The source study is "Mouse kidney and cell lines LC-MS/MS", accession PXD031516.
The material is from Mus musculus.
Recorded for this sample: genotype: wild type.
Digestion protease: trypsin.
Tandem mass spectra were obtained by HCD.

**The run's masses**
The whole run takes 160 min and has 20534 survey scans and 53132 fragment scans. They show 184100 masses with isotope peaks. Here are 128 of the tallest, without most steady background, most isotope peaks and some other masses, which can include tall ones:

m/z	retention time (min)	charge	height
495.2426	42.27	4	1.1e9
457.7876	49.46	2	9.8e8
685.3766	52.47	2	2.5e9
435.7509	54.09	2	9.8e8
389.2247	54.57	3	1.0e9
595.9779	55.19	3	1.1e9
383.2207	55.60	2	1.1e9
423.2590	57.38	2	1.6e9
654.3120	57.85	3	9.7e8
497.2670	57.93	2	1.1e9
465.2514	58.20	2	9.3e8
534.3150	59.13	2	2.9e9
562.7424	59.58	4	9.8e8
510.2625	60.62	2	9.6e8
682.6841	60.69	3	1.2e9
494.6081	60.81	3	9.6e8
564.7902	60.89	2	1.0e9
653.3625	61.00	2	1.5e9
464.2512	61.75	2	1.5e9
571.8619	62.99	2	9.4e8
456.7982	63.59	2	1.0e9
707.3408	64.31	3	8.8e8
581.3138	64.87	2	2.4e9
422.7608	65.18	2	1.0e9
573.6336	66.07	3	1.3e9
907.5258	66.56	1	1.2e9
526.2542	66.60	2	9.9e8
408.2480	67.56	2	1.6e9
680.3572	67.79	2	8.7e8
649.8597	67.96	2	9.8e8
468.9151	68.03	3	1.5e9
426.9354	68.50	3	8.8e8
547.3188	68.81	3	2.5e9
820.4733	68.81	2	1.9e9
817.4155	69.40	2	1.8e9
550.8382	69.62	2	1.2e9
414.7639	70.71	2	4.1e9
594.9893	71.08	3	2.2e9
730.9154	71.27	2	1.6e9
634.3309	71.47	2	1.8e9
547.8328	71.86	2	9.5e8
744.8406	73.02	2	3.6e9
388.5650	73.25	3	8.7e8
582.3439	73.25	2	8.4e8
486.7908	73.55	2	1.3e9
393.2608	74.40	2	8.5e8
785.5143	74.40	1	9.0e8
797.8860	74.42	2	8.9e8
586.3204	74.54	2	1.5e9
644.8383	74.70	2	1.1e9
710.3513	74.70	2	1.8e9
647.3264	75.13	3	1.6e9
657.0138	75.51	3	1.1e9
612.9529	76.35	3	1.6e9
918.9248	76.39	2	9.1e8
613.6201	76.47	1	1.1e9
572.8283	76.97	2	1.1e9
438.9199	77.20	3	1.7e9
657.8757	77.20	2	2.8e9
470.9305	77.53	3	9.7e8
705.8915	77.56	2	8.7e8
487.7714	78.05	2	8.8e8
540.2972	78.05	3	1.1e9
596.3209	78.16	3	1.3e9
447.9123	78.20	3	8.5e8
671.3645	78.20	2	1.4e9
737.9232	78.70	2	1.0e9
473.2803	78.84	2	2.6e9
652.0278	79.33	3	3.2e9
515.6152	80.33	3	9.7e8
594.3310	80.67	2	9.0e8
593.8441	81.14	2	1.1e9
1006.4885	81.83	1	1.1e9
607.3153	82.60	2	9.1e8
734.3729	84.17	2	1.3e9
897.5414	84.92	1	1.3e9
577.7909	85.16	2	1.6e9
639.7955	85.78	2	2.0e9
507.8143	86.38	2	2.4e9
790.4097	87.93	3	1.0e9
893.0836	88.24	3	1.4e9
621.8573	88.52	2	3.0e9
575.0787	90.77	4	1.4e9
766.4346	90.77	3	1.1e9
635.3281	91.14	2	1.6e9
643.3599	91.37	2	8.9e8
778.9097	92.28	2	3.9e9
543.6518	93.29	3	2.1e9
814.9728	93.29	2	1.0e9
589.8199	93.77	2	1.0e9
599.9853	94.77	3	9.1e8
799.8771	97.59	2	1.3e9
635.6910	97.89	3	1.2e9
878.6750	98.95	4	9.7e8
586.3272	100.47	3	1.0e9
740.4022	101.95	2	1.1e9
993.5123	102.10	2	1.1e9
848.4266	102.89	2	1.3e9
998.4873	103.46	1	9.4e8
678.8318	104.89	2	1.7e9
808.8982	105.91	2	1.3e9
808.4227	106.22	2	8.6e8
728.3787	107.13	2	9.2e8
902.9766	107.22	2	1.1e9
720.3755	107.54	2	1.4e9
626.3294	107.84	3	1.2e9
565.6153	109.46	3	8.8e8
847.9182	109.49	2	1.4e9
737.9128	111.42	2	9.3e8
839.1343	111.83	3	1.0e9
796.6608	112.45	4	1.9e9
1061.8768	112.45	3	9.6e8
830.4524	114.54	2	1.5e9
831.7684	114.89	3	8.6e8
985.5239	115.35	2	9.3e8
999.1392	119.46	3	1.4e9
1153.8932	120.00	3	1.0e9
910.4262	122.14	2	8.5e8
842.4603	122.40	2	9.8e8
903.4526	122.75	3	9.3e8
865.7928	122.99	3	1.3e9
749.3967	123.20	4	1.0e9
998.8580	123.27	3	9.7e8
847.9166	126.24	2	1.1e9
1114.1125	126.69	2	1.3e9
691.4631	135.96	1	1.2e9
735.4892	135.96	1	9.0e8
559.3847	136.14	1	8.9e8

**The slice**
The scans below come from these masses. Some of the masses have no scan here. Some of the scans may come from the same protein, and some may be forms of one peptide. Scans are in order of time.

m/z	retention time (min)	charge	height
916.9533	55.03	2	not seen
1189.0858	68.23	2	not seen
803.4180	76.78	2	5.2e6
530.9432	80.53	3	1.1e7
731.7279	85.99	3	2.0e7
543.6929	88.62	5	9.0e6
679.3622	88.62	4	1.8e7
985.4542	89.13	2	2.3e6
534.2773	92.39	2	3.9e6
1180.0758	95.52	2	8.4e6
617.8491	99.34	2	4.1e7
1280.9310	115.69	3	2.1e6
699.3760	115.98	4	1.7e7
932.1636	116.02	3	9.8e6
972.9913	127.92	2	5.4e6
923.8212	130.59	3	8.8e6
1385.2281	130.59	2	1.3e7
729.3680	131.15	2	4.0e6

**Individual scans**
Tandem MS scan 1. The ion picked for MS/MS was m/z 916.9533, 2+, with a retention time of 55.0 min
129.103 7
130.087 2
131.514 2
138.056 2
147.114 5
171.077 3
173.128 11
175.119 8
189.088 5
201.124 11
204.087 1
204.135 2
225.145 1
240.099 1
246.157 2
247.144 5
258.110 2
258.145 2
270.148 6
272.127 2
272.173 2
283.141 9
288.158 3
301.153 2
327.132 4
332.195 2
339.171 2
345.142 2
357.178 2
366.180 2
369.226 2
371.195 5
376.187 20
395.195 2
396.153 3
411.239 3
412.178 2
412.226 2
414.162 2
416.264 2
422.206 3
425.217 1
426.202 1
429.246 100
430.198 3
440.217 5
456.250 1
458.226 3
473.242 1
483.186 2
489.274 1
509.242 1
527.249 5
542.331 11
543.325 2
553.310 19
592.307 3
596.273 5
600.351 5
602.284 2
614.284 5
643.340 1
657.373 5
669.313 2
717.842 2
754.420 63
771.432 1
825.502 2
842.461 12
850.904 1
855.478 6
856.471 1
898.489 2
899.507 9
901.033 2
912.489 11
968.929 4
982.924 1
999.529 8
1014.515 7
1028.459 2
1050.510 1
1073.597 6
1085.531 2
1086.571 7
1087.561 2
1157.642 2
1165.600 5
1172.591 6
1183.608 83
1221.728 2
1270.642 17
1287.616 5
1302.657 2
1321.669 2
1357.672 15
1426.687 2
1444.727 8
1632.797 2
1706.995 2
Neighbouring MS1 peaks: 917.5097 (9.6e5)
Proposed peptides:
* SLSTSSSPSSGTPGPSGLAR, probability 99%
Protein: Myocardin-related transcription factor A (Mrtfa, Q8K4J6)
Assignments: y1 175.119, y2 246.157, y4 416.264, y6 600.351, y7 657.373, y8 754.420, y9 855.478, y10 912.489, y11 999.529, y12 1086.571, y13 1183.608, y13++ 592.307, y14 1270.642, y15 1357.672, y16 1444.727, y18 1632.797, b2 201.124, b3 288.158, y13-H2O 1165.600, y16-H2O 1426.687, b3-H2O 270.148, b4-H2O 371.195, b5-H2O 458.226, a2 173.128, int ST-H2O 171.077, int ST 189.088, int SGL 258.145, int SSP 272.127, int PGPS 339.171, int PSSGT 430.198, int PSSGTP 527.249

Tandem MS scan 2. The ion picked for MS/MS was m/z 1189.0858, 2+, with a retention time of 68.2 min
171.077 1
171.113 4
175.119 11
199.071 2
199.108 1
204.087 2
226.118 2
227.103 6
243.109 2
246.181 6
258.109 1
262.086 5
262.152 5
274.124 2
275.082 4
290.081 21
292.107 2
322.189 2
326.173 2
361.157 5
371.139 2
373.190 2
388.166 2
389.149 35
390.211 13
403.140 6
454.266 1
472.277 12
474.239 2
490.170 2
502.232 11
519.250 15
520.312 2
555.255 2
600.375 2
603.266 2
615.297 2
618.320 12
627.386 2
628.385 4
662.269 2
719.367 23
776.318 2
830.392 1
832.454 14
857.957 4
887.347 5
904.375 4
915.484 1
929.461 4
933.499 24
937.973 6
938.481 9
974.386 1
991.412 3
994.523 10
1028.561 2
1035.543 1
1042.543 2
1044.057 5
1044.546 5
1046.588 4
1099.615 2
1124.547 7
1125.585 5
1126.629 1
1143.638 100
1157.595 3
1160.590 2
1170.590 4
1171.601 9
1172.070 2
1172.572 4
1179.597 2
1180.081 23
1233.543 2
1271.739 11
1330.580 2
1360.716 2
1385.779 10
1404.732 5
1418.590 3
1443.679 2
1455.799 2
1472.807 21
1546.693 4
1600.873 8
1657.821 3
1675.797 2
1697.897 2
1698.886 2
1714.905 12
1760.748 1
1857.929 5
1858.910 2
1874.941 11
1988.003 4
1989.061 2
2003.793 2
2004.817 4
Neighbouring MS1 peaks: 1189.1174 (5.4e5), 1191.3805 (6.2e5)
Proposed peptides:
* C(+57.02)EVLC(+57.02)NQSNKPITLTVEQSR via the M+1 peak, probability 99%
Protein: Transmembrane 9 superfamily member 4 (Tm9sf4, Q8BH24)
Assignments: y1 175.119, y2 262.152, y3 390.211, y4 519.250, y5 618.320, y6 719.367, y7 832.454, y8 933.499, y9 1046.588, y10 1143.638, y11 1271.739, y12 1385.779, y13 1472.807, y14 1600.873, y15 1714.905, y15++ 857.957, y16 1874.941, y16++ 937.973, y17 1988.003, y17++ 994.523, y18++ 1044.057, b2 290.081, b3 389.149, b4 502.232, b5 662.269, b6 776.318, b7 904.375, b8 991.412, b10 1233.543, b11 1330.580, b12 1443.679, b14 1657.821, b16 1857.929, b16++ 929.461, y3-NH3 373.190, y8-H2O 915.484, y9-H2O 1028.561, y10-NH3 1126.629, y13-NH3 1455.799, y15-NH3 1697.897, y18-NH3++ 1035.543, b3-H2O 371.139, b7-NH3 887.347, b8-NH3 974.386, a2 262.086, a3 361.157, a4 474.239, parent-H2O++ 1179.597, parent-NH3++ 1180.081, int NQ 243.109, int EQ 258.109, int LC(+57.02) 274.124, int C(+57.02)N 275.082, int LC(+57.02)N 388.166, int C(+57.02)NQ 403.140, int C(+57.02)NQS 490.170, y16++ 13C 938.481, y15-NH3 13C 1698.886

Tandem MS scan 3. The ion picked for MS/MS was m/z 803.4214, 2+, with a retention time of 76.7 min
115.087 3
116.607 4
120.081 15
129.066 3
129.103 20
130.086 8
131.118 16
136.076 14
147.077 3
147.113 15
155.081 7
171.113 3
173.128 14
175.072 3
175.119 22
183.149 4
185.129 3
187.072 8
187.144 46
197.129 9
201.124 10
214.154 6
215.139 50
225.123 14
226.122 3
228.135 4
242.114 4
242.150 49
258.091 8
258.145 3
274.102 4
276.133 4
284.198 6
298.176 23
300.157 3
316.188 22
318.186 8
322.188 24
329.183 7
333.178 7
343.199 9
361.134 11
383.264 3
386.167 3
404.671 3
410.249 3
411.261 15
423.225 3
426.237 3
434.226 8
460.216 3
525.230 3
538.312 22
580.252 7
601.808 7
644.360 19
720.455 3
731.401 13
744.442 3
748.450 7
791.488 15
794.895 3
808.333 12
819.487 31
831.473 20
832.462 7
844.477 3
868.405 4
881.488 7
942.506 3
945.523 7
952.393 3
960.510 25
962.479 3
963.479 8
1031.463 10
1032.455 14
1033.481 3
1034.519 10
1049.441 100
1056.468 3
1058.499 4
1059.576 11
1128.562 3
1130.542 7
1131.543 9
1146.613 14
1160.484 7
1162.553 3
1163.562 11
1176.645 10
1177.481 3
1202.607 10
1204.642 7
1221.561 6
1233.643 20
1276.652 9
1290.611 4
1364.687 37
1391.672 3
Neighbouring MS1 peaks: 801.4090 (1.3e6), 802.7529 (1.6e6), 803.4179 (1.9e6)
Proposed peptides:
* IQMSSVESQNTLLR, probability 99%
Protein: TATA element modulatory factor (Tmf1, B9EKI3)
Assignments: y1 175.119, y6 744.442, y7 831.473, y8 960.510, y9 1059.576, y10 1146.613, y11 1233.643, y12 1364.687, b2 242.150, y8-H2O 942.506, b2-NH3 225.123, a2 214.154, parent-NH3++ 794.895, int NTL 329.183

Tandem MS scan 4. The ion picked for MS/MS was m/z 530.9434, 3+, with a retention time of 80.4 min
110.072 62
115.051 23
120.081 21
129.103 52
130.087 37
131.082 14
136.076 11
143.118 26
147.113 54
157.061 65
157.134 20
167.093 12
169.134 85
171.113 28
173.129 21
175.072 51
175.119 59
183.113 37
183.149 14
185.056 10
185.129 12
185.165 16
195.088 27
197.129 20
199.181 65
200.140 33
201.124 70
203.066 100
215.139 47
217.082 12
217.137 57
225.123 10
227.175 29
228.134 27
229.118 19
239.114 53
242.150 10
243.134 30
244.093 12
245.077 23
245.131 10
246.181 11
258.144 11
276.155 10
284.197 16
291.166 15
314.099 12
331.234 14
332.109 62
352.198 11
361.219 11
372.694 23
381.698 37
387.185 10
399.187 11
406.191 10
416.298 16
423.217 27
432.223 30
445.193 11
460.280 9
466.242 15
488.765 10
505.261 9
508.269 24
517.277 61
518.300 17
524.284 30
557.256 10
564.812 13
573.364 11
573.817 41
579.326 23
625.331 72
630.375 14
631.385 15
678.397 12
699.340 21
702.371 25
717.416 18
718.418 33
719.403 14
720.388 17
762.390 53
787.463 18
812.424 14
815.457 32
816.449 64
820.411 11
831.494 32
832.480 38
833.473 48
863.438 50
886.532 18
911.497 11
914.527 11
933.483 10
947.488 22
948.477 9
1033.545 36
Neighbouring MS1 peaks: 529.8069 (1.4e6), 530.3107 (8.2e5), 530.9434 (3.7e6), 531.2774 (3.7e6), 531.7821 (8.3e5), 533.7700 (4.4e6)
Proposed peptides:
* SDELLGLTHTYSVR, probability 99%
Protein: Transmembrane 9 superfamily member 1 (Tm9sf1, Q9DBU0)
Assignments: y1 175.119, y3 361.219, y4 524.284, y5 625.331, y6 762.390, y6++ 381.698, y7 863.438, y7++ 432.223, y8++ 488.765, y9 1033.545, y9++ 517.277, y10++ 573.817, b2 203.066, b3 332.109, b4 445.193, y6-H2O++ 372.694, y7-H2O++ 423.217, y9-H2O++ 508.269, y10-H2O++ 564.812, b2-H2O 185.056, b3-H2O 314.099, b9-H2O 948.477, a2 175.072, int LLG 284.197, int LTH 352.198, H immonium 110.072, Y immonium 136.076
Likely also present: LMDQLEALK, 2+, precursor 530.79. Ions: y1 147.113, b2 245.131, y3 331.234, y4 460.280, y5 573.364, y7 816.449, y8 947.488

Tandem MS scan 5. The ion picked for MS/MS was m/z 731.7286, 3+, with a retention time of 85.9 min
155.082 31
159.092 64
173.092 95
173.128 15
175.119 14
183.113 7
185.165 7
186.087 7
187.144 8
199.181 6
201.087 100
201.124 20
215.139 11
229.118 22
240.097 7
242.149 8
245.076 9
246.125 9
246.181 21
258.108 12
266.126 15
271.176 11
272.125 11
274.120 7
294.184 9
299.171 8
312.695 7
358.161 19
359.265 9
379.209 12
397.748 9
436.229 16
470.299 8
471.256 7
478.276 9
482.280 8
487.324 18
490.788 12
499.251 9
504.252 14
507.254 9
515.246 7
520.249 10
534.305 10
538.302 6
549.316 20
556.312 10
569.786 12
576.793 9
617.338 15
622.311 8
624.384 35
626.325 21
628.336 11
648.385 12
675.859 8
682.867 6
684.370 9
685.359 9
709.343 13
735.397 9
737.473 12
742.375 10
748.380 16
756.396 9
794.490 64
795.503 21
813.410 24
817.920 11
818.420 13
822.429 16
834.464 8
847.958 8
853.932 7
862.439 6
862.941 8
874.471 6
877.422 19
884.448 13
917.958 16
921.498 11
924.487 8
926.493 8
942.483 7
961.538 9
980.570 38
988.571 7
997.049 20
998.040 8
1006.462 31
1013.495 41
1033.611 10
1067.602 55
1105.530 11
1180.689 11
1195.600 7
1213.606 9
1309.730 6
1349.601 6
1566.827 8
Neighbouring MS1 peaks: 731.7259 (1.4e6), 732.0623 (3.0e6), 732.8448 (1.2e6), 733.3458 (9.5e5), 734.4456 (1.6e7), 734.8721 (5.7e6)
Proposed peptides:
* AEAGGLKEQELSWGLHQIVK, probability 99%
Protein: N-terminal kinase-like protein (Scyl1, Q9EQC5)
Assignments: y2 246.181, y3 359.265, y4 487.324, y5 624.384, y5++ 312.695, y6 737.473, y7 794.490, y7++ 397.748, y8 980.570, y8++ 490.788, y9 1067.602, y9++ 534.305, y10 1180.689, y11 1309.730, y13 1566.827, y14++ 847.958, y17++ 961.538, y18++ 997.049, b2 201.087, b3 272.125, b6 499.251, b8 756.396, b9 884.448, b10 1013.495, b10++ 507.254, b12 1213.606, b16++ 853.932, b17++ 917.958, y4-NH3 470.299, y8-NH3++ 482.280, b12-H2O 1195.600, a2 173.092, a6 471.256, int LS-CO 173.128, int LS-H2O 183.113, int AGG 186.087, int LS 201.124, int EQ-H2O 240.097, int QI 242.149, int SW-CO 246.125, int EQ 258.108, int HQ 266.126, int SW 274.120, int AGGL 299.171, int LHQ 379.209, int GLHQ 436.229, int HQIV 478.276, int KEQE 515.246, W immonium 159.092
Likely also present: IDEVEEMLTNNR, 2+, precursor 731.85. Ions: y1 175.119, b2 229.118, b3 358.161, y4 504.252, y5 617.338, y6 748.380, y7 877.422, y8 1006.462, y9 1105.530, y11 1349.601

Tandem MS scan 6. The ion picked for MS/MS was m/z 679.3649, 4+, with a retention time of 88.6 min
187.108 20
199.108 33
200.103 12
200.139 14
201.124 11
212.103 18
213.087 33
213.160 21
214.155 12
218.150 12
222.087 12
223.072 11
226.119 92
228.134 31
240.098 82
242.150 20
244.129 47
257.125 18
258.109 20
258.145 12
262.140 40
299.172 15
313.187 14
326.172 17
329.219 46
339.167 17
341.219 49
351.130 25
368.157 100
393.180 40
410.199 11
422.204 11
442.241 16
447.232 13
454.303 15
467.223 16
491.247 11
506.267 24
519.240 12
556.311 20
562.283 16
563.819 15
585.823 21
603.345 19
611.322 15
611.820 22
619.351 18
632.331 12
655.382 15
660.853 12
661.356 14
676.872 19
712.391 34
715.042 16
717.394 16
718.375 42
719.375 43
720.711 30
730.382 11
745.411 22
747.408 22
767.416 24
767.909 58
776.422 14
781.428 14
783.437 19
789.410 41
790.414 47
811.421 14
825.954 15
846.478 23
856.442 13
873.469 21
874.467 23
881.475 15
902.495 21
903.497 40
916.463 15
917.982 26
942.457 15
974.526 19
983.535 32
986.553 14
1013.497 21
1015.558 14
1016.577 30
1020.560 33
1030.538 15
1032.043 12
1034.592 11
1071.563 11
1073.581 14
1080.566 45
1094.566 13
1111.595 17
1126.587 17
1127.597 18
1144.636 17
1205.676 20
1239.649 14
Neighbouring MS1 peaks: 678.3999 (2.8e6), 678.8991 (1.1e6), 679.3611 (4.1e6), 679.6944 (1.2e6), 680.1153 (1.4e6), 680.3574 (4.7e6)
Proposed peptides:
* VSGLPTPDLSWQLDGKPIRPDSAHK, probability 98%
Protein: Palladin (Palld, Q9ET54)
Assignments: y4 442.241, y9 1020.560, y11 1205.676, y11++ 603.345, y12++ 660.853, y13++ 717.394, y14++ 781.428, y15++ 874.467, y16++ 917.982, y17++ 974.526, y18++ 1032.043, y19++ 1080.566, y19+++ 720.711, b2 187.108, b3 244.129, y19-H2O++ 1071.563, b3-H2O 226.119, y12++ 13C 661.356

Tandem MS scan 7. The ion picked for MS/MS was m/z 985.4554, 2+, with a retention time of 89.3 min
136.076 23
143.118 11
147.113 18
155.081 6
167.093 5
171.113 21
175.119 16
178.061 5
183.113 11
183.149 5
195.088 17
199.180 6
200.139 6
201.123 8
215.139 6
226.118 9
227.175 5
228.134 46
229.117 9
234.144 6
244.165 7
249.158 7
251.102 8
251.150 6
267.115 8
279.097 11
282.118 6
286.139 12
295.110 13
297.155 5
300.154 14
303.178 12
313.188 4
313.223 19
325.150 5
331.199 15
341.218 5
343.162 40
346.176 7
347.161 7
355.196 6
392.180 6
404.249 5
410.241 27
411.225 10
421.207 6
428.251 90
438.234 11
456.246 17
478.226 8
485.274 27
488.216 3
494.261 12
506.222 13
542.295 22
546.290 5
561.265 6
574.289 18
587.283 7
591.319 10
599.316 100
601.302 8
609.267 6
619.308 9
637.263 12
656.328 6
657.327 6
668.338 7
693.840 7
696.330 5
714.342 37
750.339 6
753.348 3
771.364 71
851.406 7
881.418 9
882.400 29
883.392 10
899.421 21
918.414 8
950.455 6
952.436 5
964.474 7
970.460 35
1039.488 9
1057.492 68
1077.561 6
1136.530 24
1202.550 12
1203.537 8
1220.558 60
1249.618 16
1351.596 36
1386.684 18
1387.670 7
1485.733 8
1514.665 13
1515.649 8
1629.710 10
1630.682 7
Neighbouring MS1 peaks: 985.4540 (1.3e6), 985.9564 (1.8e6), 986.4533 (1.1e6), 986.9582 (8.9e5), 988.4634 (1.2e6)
Proposed peptides:
* LGGLDYMYSAQGN(+0.98)GGGPPSK, probability 99%
Protein: N-terminal kinase-like protein (Scyl1, Q9EQC5)
Assignments: y1 147.113, y2 234.144, y3 331.199, y4 428.251, y5 485.274, y6 542.295, y7 599.316, y8 714.342, y9 771.364, y10 899.421, y11 970.460, y12 1057.492, y13 1220.558, y14 1351.596, y15 1514.665, b2 171.113, b3 228.134, b4 341.218, b5 456.246, b6 619.308, y3-H2O 313.188, y4-H2O 410.241, y4-NH3 411.225, y8-H2O 696.330, y9-H2O 753.348, y10-H2O 881.418, y10-NH3 882.400, y12-H2O 1039.488, y13-H2O 1202.550, y13-NH3 1203.537, b5-H2O 438.234, b6-H2O 601.302, a2 143.118, a3 200.139, a4 313.223, a6 591.319, int GP 155.081, int LD-CO 201.123, int LD 229.117, int YS 251.102, int YM-CO 267.115, int DY 279.097, int GLD 286.139, int YM 295.110, int GGLD 343.162, int LDY 392.180, Y immonium 136.076

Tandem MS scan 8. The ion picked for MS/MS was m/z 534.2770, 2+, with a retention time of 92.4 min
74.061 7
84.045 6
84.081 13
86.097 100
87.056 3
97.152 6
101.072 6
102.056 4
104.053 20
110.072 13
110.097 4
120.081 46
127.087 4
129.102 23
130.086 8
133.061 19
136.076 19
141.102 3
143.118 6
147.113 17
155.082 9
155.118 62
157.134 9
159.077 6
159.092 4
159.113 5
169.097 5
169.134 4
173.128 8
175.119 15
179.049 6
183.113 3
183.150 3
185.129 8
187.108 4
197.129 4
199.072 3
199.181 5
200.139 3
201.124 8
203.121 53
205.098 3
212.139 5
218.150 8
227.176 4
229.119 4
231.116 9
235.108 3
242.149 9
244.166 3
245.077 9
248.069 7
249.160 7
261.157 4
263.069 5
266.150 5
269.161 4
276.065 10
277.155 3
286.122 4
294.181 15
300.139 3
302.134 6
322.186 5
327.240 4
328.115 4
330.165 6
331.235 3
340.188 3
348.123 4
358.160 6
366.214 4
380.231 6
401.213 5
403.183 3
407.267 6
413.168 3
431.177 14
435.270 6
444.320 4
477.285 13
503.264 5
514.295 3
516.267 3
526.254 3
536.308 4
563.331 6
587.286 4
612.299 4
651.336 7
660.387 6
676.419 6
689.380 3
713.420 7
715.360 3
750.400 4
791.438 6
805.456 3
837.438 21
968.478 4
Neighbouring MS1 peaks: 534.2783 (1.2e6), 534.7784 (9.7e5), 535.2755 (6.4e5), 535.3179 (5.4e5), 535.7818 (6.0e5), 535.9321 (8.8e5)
Proposed peptides:
* VMSVDEIFK, probability 99%
Protein: E3 ubiquitin-protein ligase UHRF2 (Uhrf2, Q7TMI3)
Assignments: y1 147.113, y2 294.181, y3 407.267, y4 536.308, y5 651.336, y6 750.400, y7 837.438, y8 968.478, b2 231.116, y1-H2O 129.102, y1-NH3 130.086, y2-NH3 277.155, b3-H2O 300.139, a2 203.121, int SVD 302.134, int DEI 358.160, int SVDE 431.177, E-H2O immonium 84.045, K-NH3 immonium 84.081, L/I immonium 86.097, E immonium 102.056, M immonium 104.053, F immonium 120.081

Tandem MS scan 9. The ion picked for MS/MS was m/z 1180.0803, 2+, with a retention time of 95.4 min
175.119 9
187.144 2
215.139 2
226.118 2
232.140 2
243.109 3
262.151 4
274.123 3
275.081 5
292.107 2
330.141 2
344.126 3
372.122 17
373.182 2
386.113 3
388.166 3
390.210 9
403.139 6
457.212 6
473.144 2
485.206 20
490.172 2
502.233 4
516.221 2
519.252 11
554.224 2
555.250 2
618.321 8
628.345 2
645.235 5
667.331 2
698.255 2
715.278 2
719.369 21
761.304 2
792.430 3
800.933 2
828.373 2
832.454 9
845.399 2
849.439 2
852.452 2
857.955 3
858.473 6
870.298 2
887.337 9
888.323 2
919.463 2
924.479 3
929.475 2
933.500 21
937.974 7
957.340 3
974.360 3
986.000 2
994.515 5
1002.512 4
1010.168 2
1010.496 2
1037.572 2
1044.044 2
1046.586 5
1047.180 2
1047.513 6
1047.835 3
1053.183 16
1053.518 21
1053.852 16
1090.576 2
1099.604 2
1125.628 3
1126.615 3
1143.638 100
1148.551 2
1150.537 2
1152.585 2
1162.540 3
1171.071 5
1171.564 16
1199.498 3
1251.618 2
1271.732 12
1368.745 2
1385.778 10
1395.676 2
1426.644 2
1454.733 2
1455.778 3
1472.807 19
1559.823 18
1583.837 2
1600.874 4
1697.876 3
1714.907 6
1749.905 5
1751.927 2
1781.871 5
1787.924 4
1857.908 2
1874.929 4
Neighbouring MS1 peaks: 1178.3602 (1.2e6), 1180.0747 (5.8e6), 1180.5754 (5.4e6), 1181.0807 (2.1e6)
Proposed peptides:
* C(+39.99)EVLC(+57.02)NQSNKPITLTVEQSR, probability 75%
* other, probability 25%
Protein: Transmembrane 9 superfamily member 4 (Tm9sf4, Q8BH24), if the peptide is right
Assignments: y1 175.119, y2 262.151, y3 390.210, y4 519.252, y5 618.321, y6 719.369, y7 832.454, y8 933.500, y9 1046.586, y10 1143.638, y11 1271.732, y12 1385.778, y13 1472.807, y14 1600.874, y14++ 800.933, y15 1714.907, y15++ 857.955, y16 1874.929, y16++ 937.974, y17++ 994.515, y18++ 1044.044, b3 372.122, b4 485.206, b5 645.235, b7 887.337, b12 1426.644, y3-NH3 373.182, y10-H2O 1125.628, y10-NH3 1126.615, y12-NH3 1368.745, y13-NH3 1455.778, y14-NH3 1583.837, y14-NH3++ 792.430, y15-NH3 1697.876, y15-NH3++ 849.439, y16-NH3 1857.908, y17-NH3++ 986.000, b8-NH3 957.340, a3 344.126, a4 457.212, parent-H2O++ 1171.071, parent-NH3++ 1171.564, int IT-CO 187.144, int IT 215.139, int NQ 243.109, int LC(+57.02) 274.123, int C(+57.02)N 275.081, int NQS 330.141, int LC(+57.02)N 388.166, int C(+57.02)NQ 403.139, int C(+57.02)NQS 490.172, int EVLC(+57.02) 502.233, int LC(+57.02)NQ 516.221

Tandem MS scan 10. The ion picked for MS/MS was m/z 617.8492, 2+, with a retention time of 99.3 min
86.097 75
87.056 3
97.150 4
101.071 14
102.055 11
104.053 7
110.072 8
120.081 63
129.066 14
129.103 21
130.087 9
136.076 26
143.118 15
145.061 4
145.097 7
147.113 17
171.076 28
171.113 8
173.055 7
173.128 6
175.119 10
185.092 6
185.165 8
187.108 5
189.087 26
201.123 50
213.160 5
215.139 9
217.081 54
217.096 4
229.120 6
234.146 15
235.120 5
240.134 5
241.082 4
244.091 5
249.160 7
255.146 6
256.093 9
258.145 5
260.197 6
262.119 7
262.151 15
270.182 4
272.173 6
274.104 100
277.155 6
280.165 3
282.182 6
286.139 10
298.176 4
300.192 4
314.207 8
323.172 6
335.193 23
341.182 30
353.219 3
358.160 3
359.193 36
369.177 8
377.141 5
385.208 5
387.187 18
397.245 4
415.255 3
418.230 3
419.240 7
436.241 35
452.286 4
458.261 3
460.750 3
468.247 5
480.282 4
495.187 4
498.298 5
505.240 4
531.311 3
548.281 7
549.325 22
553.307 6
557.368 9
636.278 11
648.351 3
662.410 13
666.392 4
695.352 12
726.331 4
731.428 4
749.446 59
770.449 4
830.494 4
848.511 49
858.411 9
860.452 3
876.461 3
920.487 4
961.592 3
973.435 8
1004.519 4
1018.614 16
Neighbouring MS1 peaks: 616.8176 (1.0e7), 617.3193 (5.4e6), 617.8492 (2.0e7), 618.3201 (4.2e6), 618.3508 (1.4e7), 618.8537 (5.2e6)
Proposed peptides:
* TDGLVSLLTTSK, probability 99%
Protein: Galactokinase (Galk1, Q9R0N0)
Assignments: y1 147.113, y2 234.146, y3 335.193, y4 436.241, y5 549.325, y6 662.410, y7 749.446, y8 848.511, y9 961.592, y10 1018.614, b2 217.081, b3 274.104, b4 387.187, y1-H2O 129.103, y1-NH3 130.087, y4-H2O 418.230, y5-H2O 531.311, y7-H2O 731.428, y8-H2O 830.494, b3-H2O 256.093, b4-H2O 369.177, b5-H2O 468.247, a2 189.087, a4 359.193, int GL-CO 143.118, int DG-CO 145.061, int GL 171.113, int DG 173.055, int SL-CO 173.128, int LV-CO 185.165, int VS 187.108, int SL 201.123, int LV 213.160, int LT 215.139, int GLV 270.182, int LVS-H2O 282.182, int DGL 286.139, int LVS 300.192, int SLL 314.207, int DGLV 385.208, int SLLT 415.255, L/I immonium 86.097
Likely also present: FNDYFEFPR, 2+, precursor 617.78. Ions: y1 175.119, b2 262.119, y2 272.173, y3 419.240, y4 548.281, y5 695.352, y6 858.411

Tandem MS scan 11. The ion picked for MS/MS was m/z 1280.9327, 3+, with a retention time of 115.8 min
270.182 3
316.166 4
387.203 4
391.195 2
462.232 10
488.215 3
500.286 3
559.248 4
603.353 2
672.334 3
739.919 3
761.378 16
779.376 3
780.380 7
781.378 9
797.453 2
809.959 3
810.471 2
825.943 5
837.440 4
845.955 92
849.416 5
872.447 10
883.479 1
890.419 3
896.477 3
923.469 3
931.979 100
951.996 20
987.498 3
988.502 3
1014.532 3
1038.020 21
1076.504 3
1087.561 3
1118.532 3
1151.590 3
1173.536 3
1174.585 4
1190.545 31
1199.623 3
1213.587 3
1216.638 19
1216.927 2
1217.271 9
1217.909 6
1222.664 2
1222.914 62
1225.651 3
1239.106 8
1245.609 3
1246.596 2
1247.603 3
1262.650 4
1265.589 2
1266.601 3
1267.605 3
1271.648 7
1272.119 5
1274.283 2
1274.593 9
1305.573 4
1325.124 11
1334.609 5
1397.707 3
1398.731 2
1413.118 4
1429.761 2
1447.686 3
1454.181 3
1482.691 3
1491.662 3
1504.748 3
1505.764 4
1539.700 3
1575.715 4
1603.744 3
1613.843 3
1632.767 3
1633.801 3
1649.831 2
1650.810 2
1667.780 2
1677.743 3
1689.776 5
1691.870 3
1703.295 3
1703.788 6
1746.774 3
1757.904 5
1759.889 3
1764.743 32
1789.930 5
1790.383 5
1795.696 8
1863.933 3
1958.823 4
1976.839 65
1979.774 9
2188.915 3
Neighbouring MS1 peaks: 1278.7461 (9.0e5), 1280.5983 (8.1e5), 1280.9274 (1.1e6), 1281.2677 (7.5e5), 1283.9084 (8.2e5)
Proposed peptides:
* GDPFAALSVRPSAQPRPDPDSWGEDNWEGLEAESR via the M+2 peak, probability 99%
Protein: N-terminal kinase-like protein (Scyl1, Q9EQC5)
Assignments: y3 391.195, y4 462.232, y7 761.378, y8 890.419, y9 1076.504, y10 1190.545, y11 1305.573, y13 1491.662, y14 1677.743, y15 1764.743, y17 1976.839, y19 2188.915, y25++ 1413.118, y33+++ 1222.914, b5 488.215, b6 559.248, b7 672.334, b10 1014.532, b14 1397.707, b16++ 825.943, b18++ 931.979, b20++ 1038.020, b22++ 1174.585, b24++ 1267.605, b25++ 1325.124, b28++ 1539.700, y10-NH3 1173.536, y17-H2O 1958.823, y28-NH3++ 1575.715, y30-NH3++ 1667.780, y31-NH3++ 1703.295, b18-NH3++ 923.469, parent-NH3+++ 1274.593, int PFA 316.166, int PFAA 387.203, int PFAAL 500.286, y31-NH3++ 13C 1703.788

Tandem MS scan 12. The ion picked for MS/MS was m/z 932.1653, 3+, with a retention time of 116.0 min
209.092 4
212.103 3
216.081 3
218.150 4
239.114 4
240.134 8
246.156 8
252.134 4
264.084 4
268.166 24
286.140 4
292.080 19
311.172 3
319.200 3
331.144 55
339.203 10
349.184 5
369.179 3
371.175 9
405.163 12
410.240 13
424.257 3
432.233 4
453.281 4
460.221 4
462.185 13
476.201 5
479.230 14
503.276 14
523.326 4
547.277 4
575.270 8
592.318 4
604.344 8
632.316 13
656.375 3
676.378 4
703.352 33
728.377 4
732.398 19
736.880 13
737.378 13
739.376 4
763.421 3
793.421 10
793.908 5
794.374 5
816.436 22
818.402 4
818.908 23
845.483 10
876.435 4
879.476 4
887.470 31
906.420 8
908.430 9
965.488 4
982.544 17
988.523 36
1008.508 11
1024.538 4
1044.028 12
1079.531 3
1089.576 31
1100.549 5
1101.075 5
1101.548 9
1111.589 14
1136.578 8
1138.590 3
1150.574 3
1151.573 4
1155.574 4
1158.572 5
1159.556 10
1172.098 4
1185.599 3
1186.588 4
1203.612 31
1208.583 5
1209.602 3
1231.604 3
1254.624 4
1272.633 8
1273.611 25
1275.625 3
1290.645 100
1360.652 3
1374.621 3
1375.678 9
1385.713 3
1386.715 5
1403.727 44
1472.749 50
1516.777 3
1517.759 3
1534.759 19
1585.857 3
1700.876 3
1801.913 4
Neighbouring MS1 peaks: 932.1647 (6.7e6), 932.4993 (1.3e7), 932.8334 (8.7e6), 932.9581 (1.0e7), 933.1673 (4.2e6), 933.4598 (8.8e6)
Proposed peptides:
* GKPAVAALGDLTDLPTYEHIQAALSSR, probability 99%
Protein: Mitochondrial-processing peptidase subunit alpha (Pmpca, Q9DC61)
Assignments: y3 349.184, y6 604.344, y7 732.398, y8 845.483, y9 982.544, y10 1111.589, y12 1375.678, y13 1472.749, y13++ 736.880, y14 1585.857, y14++ 793.421, y15 1700.876, y16 1801.913, y19++ 1044.028, y20++ 1100.549, b5 453.281, y13-NH3++ 728.377, b10-NH3++ 432.233, y13++ 13C 737.378
Likely also present: AVC(+57.02)MLSNTTAIAEAWAR, 2+, precursor 932.96. Ions: y2 246.156, b3 331.144, b4 462.185, y4 503.276, b5 575.270, y5 632.316, y6 703.352, y7 816.436, y8 887.470, y9 988.523, y10 1089.576, y11 1203.612, y12 1290.645, y13 1403.727

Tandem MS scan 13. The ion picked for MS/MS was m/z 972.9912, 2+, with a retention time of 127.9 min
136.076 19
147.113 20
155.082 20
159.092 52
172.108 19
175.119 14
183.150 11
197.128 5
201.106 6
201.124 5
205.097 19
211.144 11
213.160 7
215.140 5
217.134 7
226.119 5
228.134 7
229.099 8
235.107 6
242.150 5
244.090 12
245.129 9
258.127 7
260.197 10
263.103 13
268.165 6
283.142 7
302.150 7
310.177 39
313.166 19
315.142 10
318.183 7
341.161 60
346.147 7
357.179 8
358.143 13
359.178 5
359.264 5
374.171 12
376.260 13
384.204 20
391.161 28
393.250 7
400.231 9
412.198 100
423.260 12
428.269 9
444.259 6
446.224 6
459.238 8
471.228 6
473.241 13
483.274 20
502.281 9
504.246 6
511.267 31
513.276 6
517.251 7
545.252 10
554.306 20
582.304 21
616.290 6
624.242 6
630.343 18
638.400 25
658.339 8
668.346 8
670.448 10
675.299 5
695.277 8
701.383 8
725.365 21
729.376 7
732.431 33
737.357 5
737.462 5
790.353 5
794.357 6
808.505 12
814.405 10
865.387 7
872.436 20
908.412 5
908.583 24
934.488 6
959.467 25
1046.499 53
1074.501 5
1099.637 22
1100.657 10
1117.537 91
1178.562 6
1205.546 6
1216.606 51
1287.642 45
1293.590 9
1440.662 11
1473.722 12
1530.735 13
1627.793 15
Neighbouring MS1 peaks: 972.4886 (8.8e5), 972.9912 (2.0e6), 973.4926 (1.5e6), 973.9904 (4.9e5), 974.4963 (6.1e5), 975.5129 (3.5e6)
Proposed peptides:
* FGLPGWAVASSFGNMIYK, probability 99%
Protein: Pantothenate kinase 3 (Pank3, Q8R2W9)
Assignments: y1 147.113, y2 310.177, y3 423.260, y4 554.306, y5 668.346, y6 725.365, y7 872.436, y8 959.467, y9 1046.499, y10 1117.537, y11 1216.606, y12 1287.642, y13 1473.722, y14 1530.735, y15 1627.793, y15++ 814.405, b2 205.097, b3 318.183, b6 658.339, b7 729.376, a6 630.343, a7 701.383, int AVA 242.150, int GLP 268.165, int PGW 341.161, int NMI 359.178, int PGWA 412.198, int PGWAV 511.267, int PGWAVA 582.304, Y immonium 136.076, W immonium 159.092

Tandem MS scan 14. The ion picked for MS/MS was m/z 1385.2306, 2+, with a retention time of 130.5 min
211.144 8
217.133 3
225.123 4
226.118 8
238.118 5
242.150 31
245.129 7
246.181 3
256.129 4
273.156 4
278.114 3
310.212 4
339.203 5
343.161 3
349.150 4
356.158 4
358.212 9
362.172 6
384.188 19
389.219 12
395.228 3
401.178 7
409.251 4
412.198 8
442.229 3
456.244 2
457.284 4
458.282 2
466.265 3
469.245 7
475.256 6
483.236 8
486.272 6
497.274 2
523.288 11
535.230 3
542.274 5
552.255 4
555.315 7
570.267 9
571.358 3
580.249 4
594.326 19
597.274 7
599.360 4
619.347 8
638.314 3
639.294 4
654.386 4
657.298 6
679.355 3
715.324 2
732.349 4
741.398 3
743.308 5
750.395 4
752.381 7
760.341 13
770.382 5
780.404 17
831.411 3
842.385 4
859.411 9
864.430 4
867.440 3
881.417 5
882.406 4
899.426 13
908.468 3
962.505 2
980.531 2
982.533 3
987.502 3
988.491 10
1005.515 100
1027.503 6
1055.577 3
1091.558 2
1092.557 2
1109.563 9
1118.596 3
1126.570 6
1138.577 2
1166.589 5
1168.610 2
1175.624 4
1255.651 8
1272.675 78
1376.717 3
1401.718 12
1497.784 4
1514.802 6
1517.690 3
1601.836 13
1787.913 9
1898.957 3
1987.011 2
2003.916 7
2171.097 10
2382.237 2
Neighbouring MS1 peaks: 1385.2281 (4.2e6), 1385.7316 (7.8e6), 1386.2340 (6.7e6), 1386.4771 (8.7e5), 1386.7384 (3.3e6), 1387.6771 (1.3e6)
Proposed peptides:
* LQFPLPSAQWSLEPGIPQWANYVK, probability 99%
Protein: Galactokinase (Galk1, Q9R0N0)
Assignments: y2 246.181, y4 523.288, y5 594.326, y6 780.404, y7 908.468, y8 1005.515, y9 1118.596, y10 1175.624, y11 1272.675, y12 1401.718, y13 1514.802, y14 1601.836, y15 1787.913, y17 1987.011, y19 2171.097, b2 242.150, b3 389.219, b4 486.272, b5 599.360, b9 982.533, b10 1168.610, b11 1255.651, b13 1497.784, y8-NH3 988.491, y16-NH3 1898.957, b2-NH3 225.123, b4-NH3 469.245, a5 571.358, parent-NH3++ 1376.717, int PL 211.144, int FP-CO 217.133, int PQ 226.118, int PSA-H2O 238.118, int FP 245.129, int PSA 256.129, int NY 278.114, int IPQ 339.203, int ANY 349.150, int FPL 358.212, int PSAQ 384.188, int PLPS 395.228, int PQW 412.198, int PLPSA 466.265, int PQWA 483.236, int WANY 535.230, int PSAQW 570.267, int PQWAN 597.274, int PSAQWS 657.298, int PGIPQW 679.355, int PQWANY 760.341

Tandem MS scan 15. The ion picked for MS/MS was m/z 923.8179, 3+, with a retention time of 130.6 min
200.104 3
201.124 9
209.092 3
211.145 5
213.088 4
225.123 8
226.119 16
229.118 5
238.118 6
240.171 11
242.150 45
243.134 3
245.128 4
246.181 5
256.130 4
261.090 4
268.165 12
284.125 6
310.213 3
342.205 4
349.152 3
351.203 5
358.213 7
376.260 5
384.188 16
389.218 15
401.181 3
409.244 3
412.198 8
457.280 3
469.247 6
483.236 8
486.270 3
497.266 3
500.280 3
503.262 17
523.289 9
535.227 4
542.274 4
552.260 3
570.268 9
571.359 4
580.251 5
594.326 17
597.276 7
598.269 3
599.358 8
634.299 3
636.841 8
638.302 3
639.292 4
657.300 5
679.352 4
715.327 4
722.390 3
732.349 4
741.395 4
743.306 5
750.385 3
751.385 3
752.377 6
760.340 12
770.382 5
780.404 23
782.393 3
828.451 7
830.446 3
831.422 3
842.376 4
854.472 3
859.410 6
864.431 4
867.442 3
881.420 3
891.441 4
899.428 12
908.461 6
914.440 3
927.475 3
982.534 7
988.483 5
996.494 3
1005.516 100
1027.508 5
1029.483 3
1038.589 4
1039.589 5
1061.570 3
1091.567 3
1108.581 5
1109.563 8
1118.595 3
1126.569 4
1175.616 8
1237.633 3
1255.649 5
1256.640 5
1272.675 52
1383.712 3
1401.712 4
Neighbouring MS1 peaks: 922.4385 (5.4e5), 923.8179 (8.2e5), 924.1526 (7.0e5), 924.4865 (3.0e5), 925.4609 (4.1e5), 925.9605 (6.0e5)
The same neutral mass as scan 14, in a different charge state and at about the same time. The peaks in common include scan 14's y5, y6, y7, y8, y9, y10, y11 and y12.
Proposed peptides:
* LQFPLPSAQWSLEPGIPQWANYVK, probability 99%
Protein: Galactokinase (Galk1, Q9R0N0)
Assignments: y2 246.181, y3 409.244, y4 523.289, y5 594.326, y6 780.404, y7 908.461, y8 1005.516, y8++ 503.262, y9 1118.595, y10 1175.616, y11 1272.675, y11++ 636.841, y12 1401.712, b2 242.150, b3 389.218, b4 486.270, b5 599.358, b8 854.472, b9 982.534, b11 1255.649, y7-NH3 891.441, y8-NH3 988.483, y12-H2O 1383.712, b2-NH3 225.123, b4-NH3 469.247, b11-H2O 1237.633, a5 571.359, int AQ 200.104, int SL 201.124, int PL 211.145, int PQ 226.119, int PSA-H2O 238.118, int LE 243.134, int FP 245.128, int PSA 256.130, int PGI 268.165, int EPG 284.125, int ANY 349.152, int FPL 358.213, int PSAQ 384.188, int PQW 412.198, int PQWA 483.236, int WANY 535.227, int PSAQW 570.268, int PQWAN 597.276, int PSAQWS 657.300, int PGIPQW 679.352, int PQWANY 760.340

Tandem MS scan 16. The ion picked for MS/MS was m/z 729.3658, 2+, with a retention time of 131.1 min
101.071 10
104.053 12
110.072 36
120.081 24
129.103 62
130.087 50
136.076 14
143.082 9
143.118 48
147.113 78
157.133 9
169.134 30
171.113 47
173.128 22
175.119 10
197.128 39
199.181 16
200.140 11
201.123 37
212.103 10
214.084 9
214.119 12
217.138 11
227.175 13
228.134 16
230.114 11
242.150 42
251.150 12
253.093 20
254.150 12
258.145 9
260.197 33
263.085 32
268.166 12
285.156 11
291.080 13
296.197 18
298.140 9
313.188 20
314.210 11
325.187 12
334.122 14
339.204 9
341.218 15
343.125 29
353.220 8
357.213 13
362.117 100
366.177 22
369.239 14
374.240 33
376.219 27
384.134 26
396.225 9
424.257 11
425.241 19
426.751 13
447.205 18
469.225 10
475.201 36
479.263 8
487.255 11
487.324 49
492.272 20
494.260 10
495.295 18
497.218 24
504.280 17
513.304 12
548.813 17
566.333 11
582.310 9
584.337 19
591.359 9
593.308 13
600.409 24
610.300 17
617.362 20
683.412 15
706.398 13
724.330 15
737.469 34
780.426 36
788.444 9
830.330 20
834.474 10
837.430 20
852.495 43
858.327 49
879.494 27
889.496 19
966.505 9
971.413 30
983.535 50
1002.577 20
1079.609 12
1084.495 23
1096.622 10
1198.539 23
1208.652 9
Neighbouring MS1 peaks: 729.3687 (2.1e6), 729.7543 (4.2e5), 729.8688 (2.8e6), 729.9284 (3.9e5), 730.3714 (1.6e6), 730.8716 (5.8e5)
Proposed peptides:
* MGFDEIFMINLK, probability 90%
Protein: Procollagen galactosyltransferase 2 (Colgalt2, Q6NVG7)
Assignments: y1 147.113, y2 260.197, y3 374.240, y4 487.324, y8++ 504.280, b8 971.413, b9 1084.495, b10 1198.539, y1-H2O 129.103, y1-NH3 130.087, y3-NH3 357.213, M immonium 104.053, F immonium 120.081

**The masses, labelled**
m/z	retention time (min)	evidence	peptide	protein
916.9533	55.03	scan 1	SLSTSSSPSSGTPGPSGLAR	Mrtfa
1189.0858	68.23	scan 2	C(+57.02)EVLC(+57.02)NQSNKPITLTVEQSR via the M+1 peak	Tm9sf4
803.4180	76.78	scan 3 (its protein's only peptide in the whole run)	IQMSSVESQNTLLR	Tmf1 (rests on one peptide)
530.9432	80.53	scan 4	SDELLGLTHTYSVR	Tm9sf1
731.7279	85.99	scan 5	AEAGGLKEQELSWGLHQIVK	Scyl1
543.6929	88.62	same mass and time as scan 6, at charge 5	VSGLPTPDLSWQLDGKPIRPDSAHK	Palld
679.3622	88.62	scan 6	VSGLPTPDLSWQLDGKPIRPDSAHK	Palld
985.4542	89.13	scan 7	LGGLDYMYSAQGN(+0.98)GGGPPSK	Scyl1
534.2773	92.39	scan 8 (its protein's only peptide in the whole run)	VMSVDEIFK	Uhrf2 (rests on one peptide)
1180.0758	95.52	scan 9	C(+39.99)EVLC(+57.02)NQSNKPITLTVEQSR (uncertain)	Tm9sf4, if the peptide is right
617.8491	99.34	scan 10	TDGLVSLLTTSK	Galk1
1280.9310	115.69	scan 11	GDPFAALSVRPSAQPRPDPDSWGEDNWEGLEAESR via the M+2 peak	Scyl1
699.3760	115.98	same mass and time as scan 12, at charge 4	GKPAVAALGDLTDLPTYEHIQAALSSR	Pmpca
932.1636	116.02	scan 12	GKPAVAALGDLTDLPTYEHIQAALSSR	Pmpca
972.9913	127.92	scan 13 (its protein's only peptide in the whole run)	FGLPGWAVASSFGNMIYK	Pank3 (rests on one peptide)
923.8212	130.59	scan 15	LQFPLPSAQWSLEPGIPQWANYVK	Galk1
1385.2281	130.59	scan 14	LQFPLPSAQWSLEPGIPQWANYVK	Galk1
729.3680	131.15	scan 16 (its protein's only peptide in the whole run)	MGFDEIFMINLK	Colgalt2 (rests on one peptide)

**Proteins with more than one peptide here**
- Scans 5, 7 and 11: 3 peptides of N-terminal kinase-like protein (Scyl1, Q9EQC5). These scans cover residues 107-126, 157-176 and 732-766 of its 806 residues.
- Scans 10, 14 and 15: 2 peptides of Galactokinase (Galk1, Q9R0N0). These scans cover residues 69-80 and 88-111 of its 392 residues.